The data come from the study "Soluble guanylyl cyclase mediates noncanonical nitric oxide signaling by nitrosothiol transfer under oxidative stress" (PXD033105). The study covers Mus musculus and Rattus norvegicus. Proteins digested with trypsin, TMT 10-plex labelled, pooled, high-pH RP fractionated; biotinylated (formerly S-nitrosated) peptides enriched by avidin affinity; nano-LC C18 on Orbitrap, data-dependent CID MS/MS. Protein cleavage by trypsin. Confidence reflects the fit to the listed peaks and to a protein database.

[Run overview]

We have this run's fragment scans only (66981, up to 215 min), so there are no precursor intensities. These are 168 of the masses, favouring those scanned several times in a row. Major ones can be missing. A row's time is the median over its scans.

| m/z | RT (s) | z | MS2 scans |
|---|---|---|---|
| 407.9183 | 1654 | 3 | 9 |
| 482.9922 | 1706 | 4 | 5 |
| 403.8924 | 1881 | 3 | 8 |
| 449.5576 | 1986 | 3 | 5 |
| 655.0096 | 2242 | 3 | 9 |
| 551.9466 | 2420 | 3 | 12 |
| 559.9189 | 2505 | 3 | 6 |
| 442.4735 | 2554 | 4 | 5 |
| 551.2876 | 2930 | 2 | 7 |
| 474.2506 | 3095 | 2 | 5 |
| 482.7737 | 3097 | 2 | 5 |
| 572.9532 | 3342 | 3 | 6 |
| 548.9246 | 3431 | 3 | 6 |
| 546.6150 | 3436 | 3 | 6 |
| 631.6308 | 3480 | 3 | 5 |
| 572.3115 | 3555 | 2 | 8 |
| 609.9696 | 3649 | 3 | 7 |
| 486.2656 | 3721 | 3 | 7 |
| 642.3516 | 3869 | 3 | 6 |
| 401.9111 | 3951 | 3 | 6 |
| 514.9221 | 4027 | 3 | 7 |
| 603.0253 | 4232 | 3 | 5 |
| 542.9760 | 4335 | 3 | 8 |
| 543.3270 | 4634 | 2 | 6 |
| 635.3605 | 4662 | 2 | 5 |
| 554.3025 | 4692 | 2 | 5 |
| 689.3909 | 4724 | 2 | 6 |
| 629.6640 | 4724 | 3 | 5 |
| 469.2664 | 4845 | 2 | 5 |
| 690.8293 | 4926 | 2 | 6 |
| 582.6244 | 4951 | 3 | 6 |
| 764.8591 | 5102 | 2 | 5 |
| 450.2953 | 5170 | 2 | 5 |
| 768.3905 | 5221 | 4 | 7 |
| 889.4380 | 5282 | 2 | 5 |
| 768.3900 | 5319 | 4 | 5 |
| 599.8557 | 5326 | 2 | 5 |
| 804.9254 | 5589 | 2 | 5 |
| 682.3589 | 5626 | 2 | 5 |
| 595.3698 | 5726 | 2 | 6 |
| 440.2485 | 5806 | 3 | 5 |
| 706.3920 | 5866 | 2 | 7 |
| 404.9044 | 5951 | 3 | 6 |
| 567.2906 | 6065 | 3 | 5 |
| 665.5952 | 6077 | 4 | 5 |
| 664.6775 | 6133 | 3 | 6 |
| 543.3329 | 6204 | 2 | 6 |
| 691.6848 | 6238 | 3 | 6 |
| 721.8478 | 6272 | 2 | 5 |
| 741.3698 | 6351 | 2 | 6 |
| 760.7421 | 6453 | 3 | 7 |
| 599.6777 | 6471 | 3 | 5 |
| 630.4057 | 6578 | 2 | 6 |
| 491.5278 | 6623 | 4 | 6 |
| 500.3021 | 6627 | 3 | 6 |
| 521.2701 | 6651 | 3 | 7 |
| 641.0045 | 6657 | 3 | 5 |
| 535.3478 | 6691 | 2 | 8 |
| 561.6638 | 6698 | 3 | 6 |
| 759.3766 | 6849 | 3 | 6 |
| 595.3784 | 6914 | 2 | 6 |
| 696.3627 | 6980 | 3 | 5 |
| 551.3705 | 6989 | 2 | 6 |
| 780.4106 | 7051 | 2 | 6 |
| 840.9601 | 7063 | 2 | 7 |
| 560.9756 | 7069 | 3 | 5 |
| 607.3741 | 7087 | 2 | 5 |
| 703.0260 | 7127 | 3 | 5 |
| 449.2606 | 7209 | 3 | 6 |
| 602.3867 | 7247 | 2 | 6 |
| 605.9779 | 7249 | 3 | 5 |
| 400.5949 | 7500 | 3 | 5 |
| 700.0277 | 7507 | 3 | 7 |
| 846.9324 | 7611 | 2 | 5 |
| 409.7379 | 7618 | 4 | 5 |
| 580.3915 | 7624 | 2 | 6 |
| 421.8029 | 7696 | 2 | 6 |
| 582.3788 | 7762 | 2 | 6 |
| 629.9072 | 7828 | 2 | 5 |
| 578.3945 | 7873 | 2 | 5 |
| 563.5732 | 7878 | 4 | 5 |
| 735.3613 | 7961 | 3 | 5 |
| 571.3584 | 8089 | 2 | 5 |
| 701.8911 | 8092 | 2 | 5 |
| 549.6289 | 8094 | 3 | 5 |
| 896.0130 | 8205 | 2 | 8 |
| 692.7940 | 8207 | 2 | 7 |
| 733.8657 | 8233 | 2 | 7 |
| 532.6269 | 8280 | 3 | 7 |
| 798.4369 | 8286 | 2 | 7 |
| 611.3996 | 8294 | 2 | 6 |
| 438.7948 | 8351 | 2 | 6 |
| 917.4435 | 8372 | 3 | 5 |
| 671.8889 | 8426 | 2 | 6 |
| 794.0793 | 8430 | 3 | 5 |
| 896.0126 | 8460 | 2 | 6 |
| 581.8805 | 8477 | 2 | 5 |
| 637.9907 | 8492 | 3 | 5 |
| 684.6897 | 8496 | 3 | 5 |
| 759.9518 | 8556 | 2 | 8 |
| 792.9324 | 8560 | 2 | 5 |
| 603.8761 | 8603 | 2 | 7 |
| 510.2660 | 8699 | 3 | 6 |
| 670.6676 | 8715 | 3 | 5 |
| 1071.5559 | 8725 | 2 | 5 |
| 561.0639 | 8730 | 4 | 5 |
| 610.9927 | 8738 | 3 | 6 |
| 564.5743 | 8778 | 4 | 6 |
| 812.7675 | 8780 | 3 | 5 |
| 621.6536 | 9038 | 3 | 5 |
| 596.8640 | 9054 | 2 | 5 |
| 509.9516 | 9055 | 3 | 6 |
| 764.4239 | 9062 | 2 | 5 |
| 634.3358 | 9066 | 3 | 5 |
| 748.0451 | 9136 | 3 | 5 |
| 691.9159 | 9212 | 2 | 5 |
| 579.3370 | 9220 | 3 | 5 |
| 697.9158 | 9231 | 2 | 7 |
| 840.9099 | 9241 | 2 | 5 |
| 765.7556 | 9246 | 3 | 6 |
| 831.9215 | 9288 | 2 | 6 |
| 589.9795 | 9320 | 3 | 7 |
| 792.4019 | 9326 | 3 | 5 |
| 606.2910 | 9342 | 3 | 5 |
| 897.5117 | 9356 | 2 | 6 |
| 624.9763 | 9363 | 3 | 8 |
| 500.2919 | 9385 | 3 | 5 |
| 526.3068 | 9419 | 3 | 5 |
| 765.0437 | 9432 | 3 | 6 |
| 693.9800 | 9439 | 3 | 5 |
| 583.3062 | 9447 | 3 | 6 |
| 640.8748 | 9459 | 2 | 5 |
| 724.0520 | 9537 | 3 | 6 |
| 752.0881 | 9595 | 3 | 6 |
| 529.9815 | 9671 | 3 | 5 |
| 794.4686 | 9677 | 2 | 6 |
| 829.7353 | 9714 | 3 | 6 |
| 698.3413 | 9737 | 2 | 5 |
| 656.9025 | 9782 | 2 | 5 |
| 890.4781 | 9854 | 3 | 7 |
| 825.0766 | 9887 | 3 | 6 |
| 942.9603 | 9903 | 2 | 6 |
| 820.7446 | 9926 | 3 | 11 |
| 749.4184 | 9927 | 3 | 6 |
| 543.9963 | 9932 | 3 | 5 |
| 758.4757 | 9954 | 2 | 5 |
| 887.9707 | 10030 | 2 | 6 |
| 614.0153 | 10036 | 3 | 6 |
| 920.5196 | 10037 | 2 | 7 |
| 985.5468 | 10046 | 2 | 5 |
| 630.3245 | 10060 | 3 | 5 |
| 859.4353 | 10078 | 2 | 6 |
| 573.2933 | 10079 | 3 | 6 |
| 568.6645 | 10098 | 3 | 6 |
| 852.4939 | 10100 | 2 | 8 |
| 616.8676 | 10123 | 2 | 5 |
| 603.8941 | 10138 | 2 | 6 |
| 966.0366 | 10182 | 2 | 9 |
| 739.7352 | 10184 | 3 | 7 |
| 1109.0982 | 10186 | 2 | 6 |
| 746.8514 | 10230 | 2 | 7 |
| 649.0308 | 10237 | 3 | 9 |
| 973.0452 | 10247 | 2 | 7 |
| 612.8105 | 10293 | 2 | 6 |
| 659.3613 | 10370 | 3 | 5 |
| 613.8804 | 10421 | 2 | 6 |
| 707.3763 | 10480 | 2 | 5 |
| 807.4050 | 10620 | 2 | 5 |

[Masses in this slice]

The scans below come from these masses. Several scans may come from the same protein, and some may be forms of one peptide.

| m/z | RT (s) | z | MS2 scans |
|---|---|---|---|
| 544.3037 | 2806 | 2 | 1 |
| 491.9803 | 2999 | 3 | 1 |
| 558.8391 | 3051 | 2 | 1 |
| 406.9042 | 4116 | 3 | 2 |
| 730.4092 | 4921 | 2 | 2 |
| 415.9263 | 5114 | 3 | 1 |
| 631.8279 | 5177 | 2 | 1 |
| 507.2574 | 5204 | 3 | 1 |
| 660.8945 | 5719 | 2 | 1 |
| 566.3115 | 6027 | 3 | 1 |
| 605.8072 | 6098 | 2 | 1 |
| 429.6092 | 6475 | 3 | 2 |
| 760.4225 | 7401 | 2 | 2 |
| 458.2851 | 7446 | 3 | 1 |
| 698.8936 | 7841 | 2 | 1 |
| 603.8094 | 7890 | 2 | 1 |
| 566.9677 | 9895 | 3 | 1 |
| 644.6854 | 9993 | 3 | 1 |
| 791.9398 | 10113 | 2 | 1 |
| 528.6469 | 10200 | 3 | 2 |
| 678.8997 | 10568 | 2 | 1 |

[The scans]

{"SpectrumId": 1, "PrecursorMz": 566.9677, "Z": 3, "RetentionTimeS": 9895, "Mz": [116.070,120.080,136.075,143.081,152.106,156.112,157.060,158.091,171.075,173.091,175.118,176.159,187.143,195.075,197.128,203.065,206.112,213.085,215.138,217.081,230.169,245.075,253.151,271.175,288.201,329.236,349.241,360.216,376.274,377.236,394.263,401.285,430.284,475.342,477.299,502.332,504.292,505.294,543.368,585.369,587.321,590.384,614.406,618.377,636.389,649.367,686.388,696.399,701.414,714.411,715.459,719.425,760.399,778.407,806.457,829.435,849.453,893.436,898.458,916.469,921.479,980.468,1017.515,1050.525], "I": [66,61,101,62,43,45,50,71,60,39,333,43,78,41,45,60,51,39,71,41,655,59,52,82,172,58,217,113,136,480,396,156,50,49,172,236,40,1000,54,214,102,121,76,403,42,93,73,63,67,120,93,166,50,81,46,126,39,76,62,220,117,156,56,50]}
Matches:
#1 (tmt)-FQLTSDEM(ox)TLLR [very high, 99%]
Protein: Conserved oligomeric Golgi complex subunit 6 (Cog6, Q68FP9, Rattus norvegicus)
Identified fragments: {"imm(F)": 120.08, "y1-NH3": 158.09, "y1": 175.12, "int. LT-CO": 187.14, "int. LT-H2O": 197.13, "int. SD": 203.07, "int. LT": 215.14, "int. DE-CO": 217.08, "intact tag": 230.17, "int. DE": 245.08, "y2-NH3": 271.18, "y2": 288.20, "a1": 349.24, "b1": 377.24, "y3": 401.29, "a2": 477.30, "y4": 502.33, "b2": 505.29, "y5-CH4SO": 585.37, "a3": 590.38, "b3": 618.38, "y5": 649.37, "b4-H2O": 701.41, "y6-CH4SO": 714.41, "b4": 719.43, "y6-H2O": 760.40, "y6": 778.41, "b5": 806.46, "y7-CH4SO": 829.44, "y7": 893.44, "y8-CH4SO": 916.47, "b6": 921.48, "y8": 980.47, "y9-CH4SO": 1017.52, "b7": 1050.53}

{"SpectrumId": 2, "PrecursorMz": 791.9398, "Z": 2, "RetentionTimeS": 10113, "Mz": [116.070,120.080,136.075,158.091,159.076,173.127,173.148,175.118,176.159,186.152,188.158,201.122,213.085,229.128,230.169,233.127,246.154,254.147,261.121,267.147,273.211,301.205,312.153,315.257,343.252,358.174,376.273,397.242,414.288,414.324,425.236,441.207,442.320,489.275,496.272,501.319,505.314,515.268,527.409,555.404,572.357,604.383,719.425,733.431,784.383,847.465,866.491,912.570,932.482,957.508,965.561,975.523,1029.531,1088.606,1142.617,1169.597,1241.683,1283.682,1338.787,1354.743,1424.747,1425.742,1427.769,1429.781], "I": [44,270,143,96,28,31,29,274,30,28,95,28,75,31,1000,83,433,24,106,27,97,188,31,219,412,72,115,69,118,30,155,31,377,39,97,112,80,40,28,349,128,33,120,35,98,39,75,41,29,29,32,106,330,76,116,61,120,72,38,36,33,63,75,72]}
Matches:
#1 (tmt)-ALSAFFVENSLR [very high, 99%]
Protein: Conserved oligomeric Golgi complex subunit 6 (Cog6, Q68FP9, Rattus norvegicus)
Identified fragments: {"imm(F)": 120.08, "y1-NH3": 158.09, "y1": 175.12, "intact tag": 230.17, "a1": 273.21, "b1": 301.21, "b2": 414.29, "y4": 489.28, "b3": 501.32, "b4": 572.36, "b5": 719.43, "b6": 866.49, "b7": 965.56, "y10": 1169.60}

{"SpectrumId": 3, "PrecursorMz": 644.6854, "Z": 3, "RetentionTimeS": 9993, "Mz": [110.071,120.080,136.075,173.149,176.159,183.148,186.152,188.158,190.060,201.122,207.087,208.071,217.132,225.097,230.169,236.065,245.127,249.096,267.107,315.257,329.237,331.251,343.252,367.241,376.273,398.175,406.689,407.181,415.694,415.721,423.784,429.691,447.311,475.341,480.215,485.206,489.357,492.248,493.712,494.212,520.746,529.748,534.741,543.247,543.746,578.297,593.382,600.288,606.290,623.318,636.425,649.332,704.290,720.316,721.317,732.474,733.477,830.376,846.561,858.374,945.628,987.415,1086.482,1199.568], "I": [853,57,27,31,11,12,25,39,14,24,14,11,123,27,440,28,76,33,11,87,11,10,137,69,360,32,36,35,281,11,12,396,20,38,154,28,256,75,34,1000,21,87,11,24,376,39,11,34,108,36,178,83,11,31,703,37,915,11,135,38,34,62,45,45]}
Matches:
#1 (tmt)-LC(mmts)NDHEVLPFIK(tmt) [very high, 99%]
Protein: Heterogeneous nuclear ribonucleoprotein L-like (Hnrnpll, Q921F4, Mus musculus)
Identified fragments: {"imm(H)": 110.07, "imm(F)": 120.08, "int. PF-CO": 217.13, "intact tag": 230.17, "int. PF": 245.13, "int. HE-H2O": 249.10, "int. HE": 267.11, "a1": 315.26, "b1": 343.25, "y4++": 367.24, "y1": 376.27, "y5++": 423.78, "b5++": 429.69, "b6-H2O++": 485.21, "y2": 489.36, "b2": 492.25, "b6++": 494.21, "b7-H2O++": 534.74, "b7++": 543.75, "a3": 578.30, "b8++": 600.29, "b3": 606.29, "y3": 636.43, "b4-NH3": 704.29, "b4": 721.32, "y4": 733.48, "a5": 830.38, "y5": 846.56, "b5": 858.37, "y6": 945.63, "b6": 987.42, "b7": 1086.48, "b8": 1199.57}

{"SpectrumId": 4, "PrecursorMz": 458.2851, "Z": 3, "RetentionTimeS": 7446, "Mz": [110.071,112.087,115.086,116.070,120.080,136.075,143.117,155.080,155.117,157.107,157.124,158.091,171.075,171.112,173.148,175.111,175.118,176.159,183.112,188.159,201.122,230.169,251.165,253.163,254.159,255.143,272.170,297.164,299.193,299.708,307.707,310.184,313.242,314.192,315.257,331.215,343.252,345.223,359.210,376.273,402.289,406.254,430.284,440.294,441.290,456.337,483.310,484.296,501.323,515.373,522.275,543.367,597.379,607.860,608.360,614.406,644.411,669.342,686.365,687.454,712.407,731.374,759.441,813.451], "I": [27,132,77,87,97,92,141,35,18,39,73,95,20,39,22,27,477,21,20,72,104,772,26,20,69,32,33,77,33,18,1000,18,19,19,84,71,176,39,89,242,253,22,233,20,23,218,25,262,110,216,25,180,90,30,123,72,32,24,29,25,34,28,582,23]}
Matches:
#1 (tmt)-ISAIQVLMLR [very low, 20%]
#2 (tmt)-LSLDARSLLR [very low, 10%]
Different peptides fit this precursor.
Protein: Uncharacterized protein (A0ABK0LME3, Rattus norvegicus), if the peptide is right
Identified fragments (best match): {"imm(R-NH3)": 112.09, "y1-H2O": 157.11, "y1-NH3": 158.09, "y1": 175.12, "intact tag": 230.17, "a1": 315.26, "b1": 343.25, "a2": 402.29, "b2": 430.28, "b3-H2O": 483.31, "b3": 501.32, "b4": 614.41, "y6": 759.44}

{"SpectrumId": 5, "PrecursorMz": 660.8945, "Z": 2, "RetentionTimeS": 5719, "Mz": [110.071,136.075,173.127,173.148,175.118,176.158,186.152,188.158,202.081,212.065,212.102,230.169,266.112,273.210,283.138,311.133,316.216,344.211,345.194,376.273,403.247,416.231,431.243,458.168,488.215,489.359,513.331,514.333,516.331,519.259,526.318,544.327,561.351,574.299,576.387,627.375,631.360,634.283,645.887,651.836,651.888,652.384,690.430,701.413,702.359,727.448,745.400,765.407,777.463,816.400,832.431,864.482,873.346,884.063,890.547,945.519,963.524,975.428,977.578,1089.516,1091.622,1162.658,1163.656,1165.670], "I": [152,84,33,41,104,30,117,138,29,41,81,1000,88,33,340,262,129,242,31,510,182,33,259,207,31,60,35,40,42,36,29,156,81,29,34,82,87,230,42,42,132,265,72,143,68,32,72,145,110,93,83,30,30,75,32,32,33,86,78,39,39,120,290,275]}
Matches:
#1 (tmt)-NSLSNSLK(tmt) [very high, 99%]
Protein: Squalene synthase (Fdft1, Q02769, Rattus norvegicus)
Identified fragments: {"intact tag": 230.17, "a1": 316.22, "b1": 344.21, "y1": 376.27, "a2": 403.25, "b2": 431.24, "y2": 489.36, "a3": 516.33, "b3-H2O": 526.32, "b3": 544.33, "y3": 576.39, "b4": 631.36, "prec-H2O++": 651.89, "prec-NH3++": 652.38, "y4": 690.43, "b5": 745.40, "y5": 777.46, "b6": 832.43, "y6": 890.55, "b7": 945.52, "y7": 977.58}

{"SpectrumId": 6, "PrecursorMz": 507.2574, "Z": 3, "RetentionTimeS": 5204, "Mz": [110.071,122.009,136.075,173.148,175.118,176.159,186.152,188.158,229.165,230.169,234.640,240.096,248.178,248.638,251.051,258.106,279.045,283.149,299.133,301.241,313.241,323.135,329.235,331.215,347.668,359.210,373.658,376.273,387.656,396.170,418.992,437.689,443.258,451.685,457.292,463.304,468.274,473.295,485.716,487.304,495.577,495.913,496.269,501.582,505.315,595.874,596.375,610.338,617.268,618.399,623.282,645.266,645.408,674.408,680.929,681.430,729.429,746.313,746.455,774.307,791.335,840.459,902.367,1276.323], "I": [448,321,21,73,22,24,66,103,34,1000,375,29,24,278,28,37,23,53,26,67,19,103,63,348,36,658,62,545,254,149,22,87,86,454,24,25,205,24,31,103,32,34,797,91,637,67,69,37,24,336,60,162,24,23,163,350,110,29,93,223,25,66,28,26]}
Matches:
#1 (tmt)-EHC(mmts)EQLEK(tmt) [very high, 99%]
Protein: Cytochrome b-c1 complex subunit 6, mitochondrial (Uqcrh, Q5M9I5, Rattus norvegicus)
Identified fragments: {"imm(H)": 110.07, "intact tag": 230.17, "int. EQ-H2O": 240.10, "b2++": 248.64, "int. C(mmts)E-CO": 251.05, "int. EQ": 258.11, "int. C(mmts)E": 279.05, "b3++": 323.14, "a1": 331.22, "b1": 359.21, "y1": 376.27, "b4++": 387.66, "b5++": 451.69, "a2": 468.27, "y2-H2O": 487.30, "b2": 496.27, "prec-NH3+++": 501.58, "y2": 505.32, "a3": 617.27, "y3": 618.40, "b3": 645.27, "y4-NH3": 729.43, "a4": 746.31, "y4": 746.46, "b4": 774.31, "b5": 902.37}

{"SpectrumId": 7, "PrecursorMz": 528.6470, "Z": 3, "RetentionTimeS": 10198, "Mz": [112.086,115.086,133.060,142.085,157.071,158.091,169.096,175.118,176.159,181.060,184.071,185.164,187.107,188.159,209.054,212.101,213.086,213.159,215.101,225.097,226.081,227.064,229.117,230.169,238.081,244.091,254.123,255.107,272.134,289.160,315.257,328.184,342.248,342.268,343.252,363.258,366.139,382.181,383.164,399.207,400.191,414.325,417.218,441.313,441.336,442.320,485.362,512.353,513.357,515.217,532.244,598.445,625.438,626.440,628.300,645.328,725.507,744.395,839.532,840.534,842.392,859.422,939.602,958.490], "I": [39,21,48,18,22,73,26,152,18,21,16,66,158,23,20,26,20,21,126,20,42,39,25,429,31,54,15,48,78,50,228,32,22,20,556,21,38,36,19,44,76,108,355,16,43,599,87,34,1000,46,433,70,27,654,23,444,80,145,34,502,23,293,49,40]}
Matches:
#1 (tmt)-LVAIVDVIDQNR [very high, 99%]
Protein: Large ribosomal subunit protein eL14 (Rpl14, Q63507, Rattus norvegicus)
Identified fragments: {"imm(R-NH3)": 112.09, "y1-NH3": 158.09, "y1": 175.12, "int. IV-CO": 185.16, "int. VD-CO": 187.11, "int. IV": 213.16, "int. VD": 215.10, "int. ID": 229.12, "intact tag": 230.17, "int. DQ": 244.09, "y2-NH3": 272.13, "y2": 289.16, "a1": 315.26, "int. IVD": 328.18, "b1": 343.25, "y3-H2O": 399.21, "y3-NH3": 400.19, "a2": 414.33, "y3": 417.22, "b2": 442.32, "a3": 485.36, "b3": 513.36, "y4-NH3": 515.22, "y4": 532.24, "a4": 598.45, "b4": 626.44, "y5-NH3": 628.30, "y5": 645.33, "b5": 725.51, "y6": 744.40, "b6": 840.53, "y7-NH3": 842.39, "y7": 859.42, "b7": 939.60, "y8": 958.49}

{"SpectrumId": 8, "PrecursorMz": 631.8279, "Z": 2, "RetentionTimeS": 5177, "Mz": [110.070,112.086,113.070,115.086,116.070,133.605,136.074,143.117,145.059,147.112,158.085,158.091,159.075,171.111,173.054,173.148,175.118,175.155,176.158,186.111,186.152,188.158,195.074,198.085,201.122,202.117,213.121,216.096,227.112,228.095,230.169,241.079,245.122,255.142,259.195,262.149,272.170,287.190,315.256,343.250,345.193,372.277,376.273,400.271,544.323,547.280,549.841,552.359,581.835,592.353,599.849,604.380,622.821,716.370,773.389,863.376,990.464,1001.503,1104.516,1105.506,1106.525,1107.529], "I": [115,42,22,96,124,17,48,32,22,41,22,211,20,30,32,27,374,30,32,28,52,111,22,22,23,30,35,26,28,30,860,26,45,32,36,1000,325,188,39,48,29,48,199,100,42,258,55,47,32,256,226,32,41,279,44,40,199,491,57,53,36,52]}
Matches:
#1 (tmt)-GLGSGDGLDSR [very high, 99%]
Protein: E3 ubiquitin-protein ligase RNF34 (Rnf34, Q6AYH3, Rattus norvegicus)
Identified fragments: {"imm(R-NH3)": 112.09, "int. LG-CO": 143.12, "int. GS": 145.06, "y1-NH3": 158.09, "int. LG": 171.11, "int. GD": 173.05, "y1": 175.12, "intact tag": 230.17, "y2-NH3": 245.12, "a1": 259.20, "y2": 262.15, "b1": 287.19, "a2": 372.28, "b2": 400.27, "b4": 544.32, "y5": 547.28, "prec-H2O++": 622.82, "b6": 716.37, "b7": 773.39, "y9": 863.38, "b9": 1001.50}

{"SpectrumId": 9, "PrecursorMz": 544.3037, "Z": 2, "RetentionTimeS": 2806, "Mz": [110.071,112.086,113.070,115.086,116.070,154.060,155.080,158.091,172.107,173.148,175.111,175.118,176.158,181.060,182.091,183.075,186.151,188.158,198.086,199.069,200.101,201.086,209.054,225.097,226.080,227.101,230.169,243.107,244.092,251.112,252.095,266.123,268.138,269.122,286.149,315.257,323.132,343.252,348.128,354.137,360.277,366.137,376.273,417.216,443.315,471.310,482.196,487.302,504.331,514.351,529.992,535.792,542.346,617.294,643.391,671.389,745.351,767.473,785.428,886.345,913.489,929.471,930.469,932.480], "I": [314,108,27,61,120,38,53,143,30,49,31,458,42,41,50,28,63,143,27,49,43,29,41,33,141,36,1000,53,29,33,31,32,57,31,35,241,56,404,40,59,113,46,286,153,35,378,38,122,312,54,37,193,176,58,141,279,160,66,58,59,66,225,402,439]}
Matches:
#1 (tmt)-LQAENQR [very high, 98%]
Protein: Conserved oligomeric Golgi complex subunit 6 (Cog6, Q68FP9, Rattus norvegicus)
Identified fragments: {"imm(R-NH3)": 112.09, "y1-NH3": 158.09, "y1": 175.12, "intact tag": 230.17, "y2-NH3": 286.15, "a1": 315.26, "b1": 343.25, "y3": 417.22, "a2": 443.32, "b2": 471.31, "a3": 514.35, "prec-NH3++": 535.79, "b3": 542.35, "y5": 617.29, "a4": 643.39, "b4": 671.39, "y6": 745.35, "b5": 785.43, "b6": 913.49}

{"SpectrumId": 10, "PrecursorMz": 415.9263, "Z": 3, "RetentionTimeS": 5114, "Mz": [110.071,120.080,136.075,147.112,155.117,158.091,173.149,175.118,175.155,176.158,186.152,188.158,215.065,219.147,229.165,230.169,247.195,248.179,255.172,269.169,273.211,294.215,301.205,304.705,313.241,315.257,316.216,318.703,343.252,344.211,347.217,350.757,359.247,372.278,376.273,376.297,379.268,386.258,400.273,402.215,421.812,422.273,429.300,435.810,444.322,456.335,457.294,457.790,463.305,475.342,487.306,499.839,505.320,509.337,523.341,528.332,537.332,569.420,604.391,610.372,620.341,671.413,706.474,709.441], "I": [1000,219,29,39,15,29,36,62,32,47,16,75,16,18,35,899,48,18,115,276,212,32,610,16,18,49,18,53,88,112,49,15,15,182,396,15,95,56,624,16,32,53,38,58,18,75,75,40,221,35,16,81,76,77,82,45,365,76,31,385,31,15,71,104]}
Matches:
#1 (tmt)-AVHVFK(tmt)S [high, 95%]
Protein: E3 ubiquitin-protein ligase RNF34 (Rnf34, Q6AYH3, Rattus norvegicus)
Identified fragments: {"imm(H)": 110.07, "imm(F)": 120.08, "intact tag": 230.17, "b3++": 269.17, "a1": 273.21, "b1": 301.21, "b4++": 318.70, "a2": 372.28, "b2": 400.27, "y2": 463.31, "a3": 509.34, "b3": 537.33, "y3": 610.37, "y4": 709.44}

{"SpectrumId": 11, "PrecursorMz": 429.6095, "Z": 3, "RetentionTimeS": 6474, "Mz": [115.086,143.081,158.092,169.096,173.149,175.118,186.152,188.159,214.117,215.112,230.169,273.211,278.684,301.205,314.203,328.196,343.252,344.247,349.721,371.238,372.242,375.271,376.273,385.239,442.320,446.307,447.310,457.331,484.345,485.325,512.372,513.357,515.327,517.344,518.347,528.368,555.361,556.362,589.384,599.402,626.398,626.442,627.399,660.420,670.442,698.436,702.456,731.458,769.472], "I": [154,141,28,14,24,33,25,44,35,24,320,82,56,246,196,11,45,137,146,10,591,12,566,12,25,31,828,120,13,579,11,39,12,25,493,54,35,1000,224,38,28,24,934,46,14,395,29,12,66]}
Matches:
#1 (tmt)-AAIAAAAAAK(tmt) [very high, 99%]
Protein: Large ribosomal subunit protein eL14 (Rpl14, Q63507, Rattus norvegicus)
Identified fragments: {"int. AA-CO": 115.09, "int. AA": 143.08, "int. AAA": 214.12, "intact tag": 230.17, "a1": 273.21, "b1": 301.21, "a2": 344.25, "b2": 372.24, "y1": 376.27, "y2": 447.31, "a3": 457.33, "b3": 485.33, "y3": 518.35, "a4": 528.37, "b4": 556.36, "y4": 589.38, "a5": 599.40, "b5": 627.40, "y5": 660.42, "a6": 670.44, "b6": 698.44, "y6": 731.46, "b7": 769.47}

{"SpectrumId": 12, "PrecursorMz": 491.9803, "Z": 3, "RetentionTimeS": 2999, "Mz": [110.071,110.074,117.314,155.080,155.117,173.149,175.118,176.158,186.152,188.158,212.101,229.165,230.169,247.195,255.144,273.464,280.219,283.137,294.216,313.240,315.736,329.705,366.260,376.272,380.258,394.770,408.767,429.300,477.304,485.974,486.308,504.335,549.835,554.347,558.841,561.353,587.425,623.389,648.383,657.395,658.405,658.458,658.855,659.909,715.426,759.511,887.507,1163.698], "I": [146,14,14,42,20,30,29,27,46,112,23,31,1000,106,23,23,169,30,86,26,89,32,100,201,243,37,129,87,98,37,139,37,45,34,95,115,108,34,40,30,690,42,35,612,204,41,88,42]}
Matches:
#1 (tmt)-K(tmt)ATGPGQK(tmt) [very high, 99%]
Protein: Large ribosomal subunit protein eL14 (Rpl14, Q63507, Rattus norvegicus)
Identified fragments: {"int. GP": 155.08, "int. GPG": 212.10, "intact tag": 230.17, "int. PGQ": 283.14, "b1++": 294.22, "y4++": 329.71, "y1": 376.27, "b3++": 380.26, "b4++": 408.77, "prec-H2O+++": 485.97, "prec-NH3+++": 486.31, "y2": 504.34, "b7++": 549.84, "y3": 561.35, "b1": 587.43, "y4": 658.41, "b2": 658.46, "y5": 715.43, "b3": 759.51, "y7": 887.51}

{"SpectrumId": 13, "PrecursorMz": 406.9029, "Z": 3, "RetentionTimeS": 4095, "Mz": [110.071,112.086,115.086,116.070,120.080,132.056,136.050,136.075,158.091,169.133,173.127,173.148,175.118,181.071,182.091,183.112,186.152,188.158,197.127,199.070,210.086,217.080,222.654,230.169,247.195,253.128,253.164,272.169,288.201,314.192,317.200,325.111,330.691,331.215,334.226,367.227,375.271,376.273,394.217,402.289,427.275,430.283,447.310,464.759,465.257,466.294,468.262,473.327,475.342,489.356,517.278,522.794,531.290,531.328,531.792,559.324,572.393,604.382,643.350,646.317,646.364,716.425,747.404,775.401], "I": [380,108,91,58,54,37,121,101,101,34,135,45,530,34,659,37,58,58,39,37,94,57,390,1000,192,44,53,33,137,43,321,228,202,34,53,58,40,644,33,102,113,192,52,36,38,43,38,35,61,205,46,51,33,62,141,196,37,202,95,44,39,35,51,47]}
Matches:
#1 (tmt)-SEISELRR [moderate, 80%]
Identified fragments: {"imm(R-NH3)": 112.09, "y1-NH3": 158.09, "y1": 175.12, "y3++": 222.65, "intact tag": 230.17, "y2-NH3": 314.19, "b1": 317.20, "y5++": 330.69, "y2": 331.22, "y3-NH3": 427.28, "b7++": 522.79, "a3": 531.33, "b3": 559.32, "y5-NH3": 643.35, "a5": 747.40, "b5": 775.40}

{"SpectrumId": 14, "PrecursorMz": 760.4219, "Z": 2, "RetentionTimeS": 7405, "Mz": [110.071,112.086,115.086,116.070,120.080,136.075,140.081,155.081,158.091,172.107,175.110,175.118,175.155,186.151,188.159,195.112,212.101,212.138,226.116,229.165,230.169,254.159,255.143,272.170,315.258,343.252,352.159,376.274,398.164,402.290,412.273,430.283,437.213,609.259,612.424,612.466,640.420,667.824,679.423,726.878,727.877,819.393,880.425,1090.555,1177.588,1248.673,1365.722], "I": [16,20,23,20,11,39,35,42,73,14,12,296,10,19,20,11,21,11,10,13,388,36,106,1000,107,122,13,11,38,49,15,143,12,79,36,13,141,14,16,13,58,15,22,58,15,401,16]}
Matches:
#1 (tmt)-LSPLPGGPGAGDPR [high, 90%]
Protein: NGFI-A-binding protein 2 (Nab2, Q61127, Mus musculus)
Identified fragments: {"imm(R-NH3)": 112.09, "int. PG": 155.08, "y1-NH3": 158.09, "y1": 175.12, "int. PGG": 212.10, "int. PGA": 226.12, "intact tag": 230.17, "y2-H2O": 254.16, "y2-NH3": 255.14, "y2": 272.17, "a1": 315.26, "b1": 343.25, "int. PGAGD": 398.16, "a2": 402.29, "b2-H2O": 412.27, "b2": 430.28, "int. PGGPGA": 437.21, "a4": 612.42, "b4": 640.42, "y10": 880.43, "y12": 1090.56, "y13": 1177.59, "b12": 1248.67}

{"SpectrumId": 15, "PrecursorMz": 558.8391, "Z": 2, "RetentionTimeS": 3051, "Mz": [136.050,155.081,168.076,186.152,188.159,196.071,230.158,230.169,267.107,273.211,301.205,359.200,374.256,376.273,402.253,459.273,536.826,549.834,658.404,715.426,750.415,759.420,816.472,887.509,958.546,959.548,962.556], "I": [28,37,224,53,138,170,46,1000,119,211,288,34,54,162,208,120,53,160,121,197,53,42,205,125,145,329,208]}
Compared with scan 12, the neutral mass is about 357.26 Da lighter. Recurring here: that scan's y1, y4 and y5. Moved by the same mass: that scan's b2 to 301.21 (b1 here), b3 to 402.25 (b2 here).
Matches:
#1 (tmt)-ATGPGQK(tmt) [very high, 98%]
Protein: Large ribosomal subunit protein eL14 (Rpl14, Q63507, Rattus norvegicus)
Identified fragments: {"intact tag": 230.17, "a1": 273.21, "b1": 301.21, "a2": 374.26, "y1": 376.27, "b2": 402.25, "b3": 459.27, "prec-H2O++": 549.83, "y4": 658.40, "y5": 715.43, "y6": 816.47}

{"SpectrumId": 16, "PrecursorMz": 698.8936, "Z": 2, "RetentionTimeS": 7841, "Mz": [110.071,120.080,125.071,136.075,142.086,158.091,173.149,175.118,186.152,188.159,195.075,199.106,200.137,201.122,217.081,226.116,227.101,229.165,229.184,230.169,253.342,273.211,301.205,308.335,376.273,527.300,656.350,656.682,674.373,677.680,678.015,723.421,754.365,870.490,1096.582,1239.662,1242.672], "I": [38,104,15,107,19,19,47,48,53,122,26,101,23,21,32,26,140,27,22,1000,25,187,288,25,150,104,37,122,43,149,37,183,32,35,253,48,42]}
Matches:
#1 (tmt)-APEFPSYK(tmt) [high, 90%]
Protein: Ubiquitin carboxyl-terminal hydrolase 48 (Usp48, Q76LT8, Rattus norvegicus)
Identified fragments: {"imm(F)": 120.08, "imm(Y)": 136.08, "intact tag": 230.17, "a1": 273.21, "b1": 301.21, "y1": 376.27, "b3": 527.30, "b4-H2O": 656.35, "b4": 674.37, "y4": 723.42, "y5": 870.49, "y7": 1096.58}

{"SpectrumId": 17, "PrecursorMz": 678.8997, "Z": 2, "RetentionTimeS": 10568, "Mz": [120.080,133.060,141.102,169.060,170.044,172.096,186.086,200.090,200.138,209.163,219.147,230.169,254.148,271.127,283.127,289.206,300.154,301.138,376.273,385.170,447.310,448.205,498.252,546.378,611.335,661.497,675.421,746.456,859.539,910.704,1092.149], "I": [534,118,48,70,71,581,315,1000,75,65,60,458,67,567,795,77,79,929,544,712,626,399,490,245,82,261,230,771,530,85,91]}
Matches: no reliable match

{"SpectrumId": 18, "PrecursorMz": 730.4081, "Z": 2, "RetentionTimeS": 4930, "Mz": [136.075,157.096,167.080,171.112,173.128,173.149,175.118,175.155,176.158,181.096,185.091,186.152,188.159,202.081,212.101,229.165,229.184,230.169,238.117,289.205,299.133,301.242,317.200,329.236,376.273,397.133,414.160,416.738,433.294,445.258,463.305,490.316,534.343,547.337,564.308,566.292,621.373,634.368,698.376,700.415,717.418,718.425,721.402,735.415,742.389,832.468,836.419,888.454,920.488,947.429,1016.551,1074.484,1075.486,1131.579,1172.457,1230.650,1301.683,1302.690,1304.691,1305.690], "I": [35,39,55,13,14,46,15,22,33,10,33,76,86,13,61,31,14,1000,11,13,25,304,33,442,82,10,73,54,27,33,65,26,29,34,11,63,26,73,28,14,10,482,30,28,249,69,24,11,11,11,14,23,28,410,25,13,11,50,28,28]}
Matches:
#1 (tmt)-VPNSDPSASK(tmt) [very high, 99%]
Protein: Squalene synthase (Fdft1, Q02769, Rattus norvegicus)
Identified fragments: {"int. PS-CO": 157.10, "int. PS-H2O": 167.08, "int. PS": 185.09, "int. NS": 202.08, "int. PN": 212.10, "intact tag": 230.17, "int. PNS": 299.13, "a1": 301.24, "b1": 329.24, "y1": 376.27, "int. PNSD": 414.16, "y2": 463.31, "y3": 534.34, "y9++": 566.29, "y4": 621.37, "y5-H2O": 700.42, "y5": 718.43, "prec-H2O++": 721.40, "b5": 742.39, "y7": 920.49, "y9": 1131.58}

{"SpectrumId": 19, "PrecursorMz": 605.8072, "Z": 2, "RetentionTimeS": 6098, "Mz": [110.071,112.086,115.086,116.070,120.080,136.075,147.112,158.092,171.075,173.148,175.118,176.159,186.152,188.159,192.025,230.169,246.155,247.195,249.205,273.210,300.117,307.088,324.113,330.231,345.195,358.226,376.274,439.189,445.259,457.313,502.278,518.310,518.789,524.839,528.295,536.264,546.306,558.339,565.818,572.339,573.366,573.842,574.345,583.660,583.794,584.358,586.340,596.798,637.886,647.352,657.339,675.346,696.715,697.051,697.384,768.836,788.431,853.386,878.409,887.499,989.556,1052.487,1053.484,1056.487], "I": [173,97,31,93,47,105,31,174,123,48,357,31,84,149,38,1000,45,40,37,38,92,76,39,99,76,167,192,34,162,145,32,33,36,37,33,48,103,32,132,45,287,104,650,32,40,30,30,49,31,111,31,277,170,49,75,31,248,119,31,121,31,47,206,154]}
Matches:
#1 (tmt)-QSTELVC(mmts)R [very high, 99%]
Protein: Conserved oligomeric Golgi complex subunit 6 (Cog6, Q68FP9, Rattus norvegicus)
Identified fragments: {"imm(R-NH3)": 112.09, "y1-NH3": 158.09, "y1": 175.12, "intact tag": 230.17, "y2-NH3": 307.09, "y2": 324.11, "a1": 330.23, "b1": 358.23, "b2": 445.26, "a3": 518.31, "b3-H2O": 528.30, "y4": 536.26, "b3": 546.31, "prec-H2O++": 596.80, "a4": 647.35, "b4-H2O": 657.34, "b4": 675.35, "b5": 788.43, "y7": 853.39, "b6": 887.50}

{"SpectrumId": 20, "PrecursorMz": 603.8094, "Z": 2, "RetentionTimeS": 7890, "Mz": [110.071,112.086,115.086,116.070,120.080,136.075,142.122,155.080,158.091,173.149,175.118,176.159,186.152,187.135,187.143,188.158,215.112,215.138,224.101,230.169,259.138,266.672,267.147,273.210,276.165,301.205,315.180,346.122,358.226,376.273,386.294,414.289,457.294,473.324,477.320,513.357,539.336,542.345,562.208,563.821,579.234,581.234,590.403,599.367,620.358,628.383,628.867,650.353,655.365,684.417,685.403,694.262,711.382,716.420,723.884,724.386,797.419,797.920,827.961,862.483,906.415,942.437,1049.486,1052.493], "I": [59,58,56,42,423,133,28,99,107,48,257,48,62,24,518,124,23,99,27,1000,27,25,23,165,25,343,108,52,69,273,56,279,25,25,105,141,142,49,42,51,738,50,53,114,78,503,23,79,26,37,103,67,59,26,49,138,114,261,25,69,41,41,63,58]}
Matches:
#1 (tmt)-ALVDGPC(mmts)TR [very high, 99%]
Protein: Large ribosomal subunit protein eL14 (Rpl14, Q63507, Rattus norvegicus)
Identified fragments: {"imm(R-NH3)": 112.09, "y1-NH3": 158.09, "y1": 175.12, "intact tag": 230.17, "y2-NH3": 259.14, "a1": 273.21, "y2": 276.17, "b1": 301.21, "a2": 386.29, "b2": 414.29, "b3": 513.36, "y5-NH3": 562.21, "y5": 579.23, "b4": 628.38, "b5": 685.40, "y6": 694.26, "y8": 906.42}

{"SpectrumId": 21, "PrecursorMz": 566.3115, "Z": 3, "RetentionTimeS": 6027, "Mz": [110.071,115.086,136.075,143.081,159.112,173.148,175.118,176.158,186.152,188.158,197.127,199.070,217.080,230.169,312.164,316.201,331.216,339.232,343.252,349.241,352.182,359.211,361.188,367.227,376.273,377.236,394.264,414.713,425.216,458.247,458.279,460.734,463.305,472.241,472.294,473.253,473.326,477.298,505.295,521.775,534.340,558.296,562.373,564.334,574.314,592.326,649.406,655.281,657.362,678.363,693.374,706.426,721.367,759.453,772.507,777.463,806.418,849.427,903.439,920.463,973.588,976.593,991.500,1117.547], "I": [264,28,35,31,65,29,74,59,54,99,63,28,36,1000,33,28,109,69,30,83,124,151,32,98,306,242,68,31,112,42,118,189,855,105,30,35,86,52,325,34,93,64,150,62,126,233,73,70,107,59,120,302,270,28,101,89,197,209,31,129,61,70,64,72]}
Matches:
#1 (tmt)-FQSEQAAGSVSK(tmt) [very high, 99%]
Protein: Mitochondrial fission 1 protein (Fis1, P84817, Rattus norvegicus)
Identified fragments: {"int. AA-CO": 115.09, "int. AA": 143.08, "int. SE-H2O": 199.07, "int. SE": 217.08, "intact tag": 230.17, "y4-H2O++": 316.20, "a1": 349.24, "y1": 376.27, "b1": 377.24, "y2": 463.31, "a2": 477.30, "b2": 505.30, "y3": 562.37, "a3": 564.33, "b3-H2O": 574.31, "b3": 592.33, "y4": 649.41, "a4": 693.37, "y5": 706.43, "b4": 721.37, "y6-H2O": 759.45, "y6": 777.46, "b5": 849.43, "b6-NH3": 903.44, "b6": 920.46, "b7": 991.50, "b9-H2O": 1117.55}
Looks chimeric with: (tmt)-LDYGQHVVAGTPGR, charge 3, m/z 566.97; its peaks: y1 175.12, b2 458.28, y6 558.30, y7 657.36, b4 678.36, b5 806.42

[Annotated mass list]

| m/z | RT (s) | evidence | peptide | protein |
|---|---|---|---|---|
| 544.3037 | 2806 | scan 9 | (tmt)-LQAENQR | Cog6 |
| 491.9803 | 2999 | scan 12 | (tmt)-K(tmt)ATGPGQK(tmt) | Rpl14 |
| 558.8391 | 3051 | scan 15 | (tmt)-ATGPGQK(tmt) | Rpl14 |
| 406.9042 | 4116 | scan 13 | (tmt)-SEISELRR (uncertain) | - |
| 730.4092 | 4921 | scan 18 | (tmt)-VPNSDPSASK(tmt) | Fdft1 |
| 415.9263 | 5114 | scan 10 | (tmt)-AVHVFK(tmt)S | Rnf34 |
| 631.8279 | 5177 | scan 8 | (tmt)-GLGSGDGLDSR | Rnf34 |
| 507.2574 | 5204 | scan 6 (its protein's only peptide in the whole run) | (tmt)-EHC(mmts)EQLEK(tmt) | Uqcrh (rests on one peptide) |
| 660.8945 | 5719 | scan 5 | (tmt)-NSLSNSLK(tmt) | Fdft1 |
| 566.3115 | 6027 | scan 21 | (tmt)-FQSEQAAGSVSK(tmt) | Fis1 |
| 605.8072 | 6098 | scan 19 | (tmt)-QSTELVC(mmts)R | Cog6 |
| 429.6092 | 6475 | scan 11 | (tmt)-AAIAAAAAAK(tmt) | Rpl14 |
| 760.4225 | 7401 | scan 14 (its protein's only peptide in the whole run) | (tmt)-LSPLPGGPGAGDPR | Nab2 (rests on one peptide) |
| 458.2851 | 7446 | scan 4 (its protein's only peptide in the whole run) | (tmt)-ISAIQVLMLR (only a guess) | Uncharacterized protein (A0ABK0LME3), if the peptide is right (rests on one peptide) |
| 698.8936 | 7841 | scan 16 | (tmt)-APEFPSYK(tmt) | Usp48 |
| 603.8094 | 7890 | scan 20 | (tmt)-ALVDGPC(mmts)TR | Rpl14 |
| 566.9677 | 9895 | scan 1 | (tmt)-FQLTSDEM(ox)TLLR | Cog6 |
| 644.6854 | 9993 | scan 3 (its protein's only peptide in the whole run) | (tmt)-LC(mmts)NDHEVLPFIK(tmt) | Hnrnpll (rests on one peptide) |
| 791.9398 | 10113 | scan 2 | (tmt)-ALSAFFVENSLR | Cog6 |
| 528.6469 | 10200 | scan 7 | (tmt)-LVAIVDVIDQNR | Rpl14 |
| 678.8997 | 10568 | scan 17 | unassigned | - |

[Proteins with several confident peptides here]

- Scans 1, 2, 9 and 19: 4 peptides of Conserved oligomeric Golgi complex subunit 6 (Cog6, Q68FP9, Rattus norvegicus). These scans cover residues 59-70, 139-145, 160-171 and 615-622 of its 657 residues.
- Scans 5 and 18: 2 peptides of Squalene synthase (Fdft1, Q02769, Rattus norvegicus). These scans cover residues 34-41 and 349-358 of its 416 residues.
- Scans 7, 11, 12, 15 and 20: 5 peptides of Large ribosomal subunit protein eL14 (Rpl14, Q63507, Rattus norvegicus). These scans cover residues 24-44, 148-157 and 164-171 of its 214 residues.
- Scans 8 and 10: 2 peptides of E3 ubiquitin-protein ligase RNF34 (Rnf34, Q6AYH3, Rattus norvegicus). These scans cover residues 152-162 and 375-381 of its 381 residues.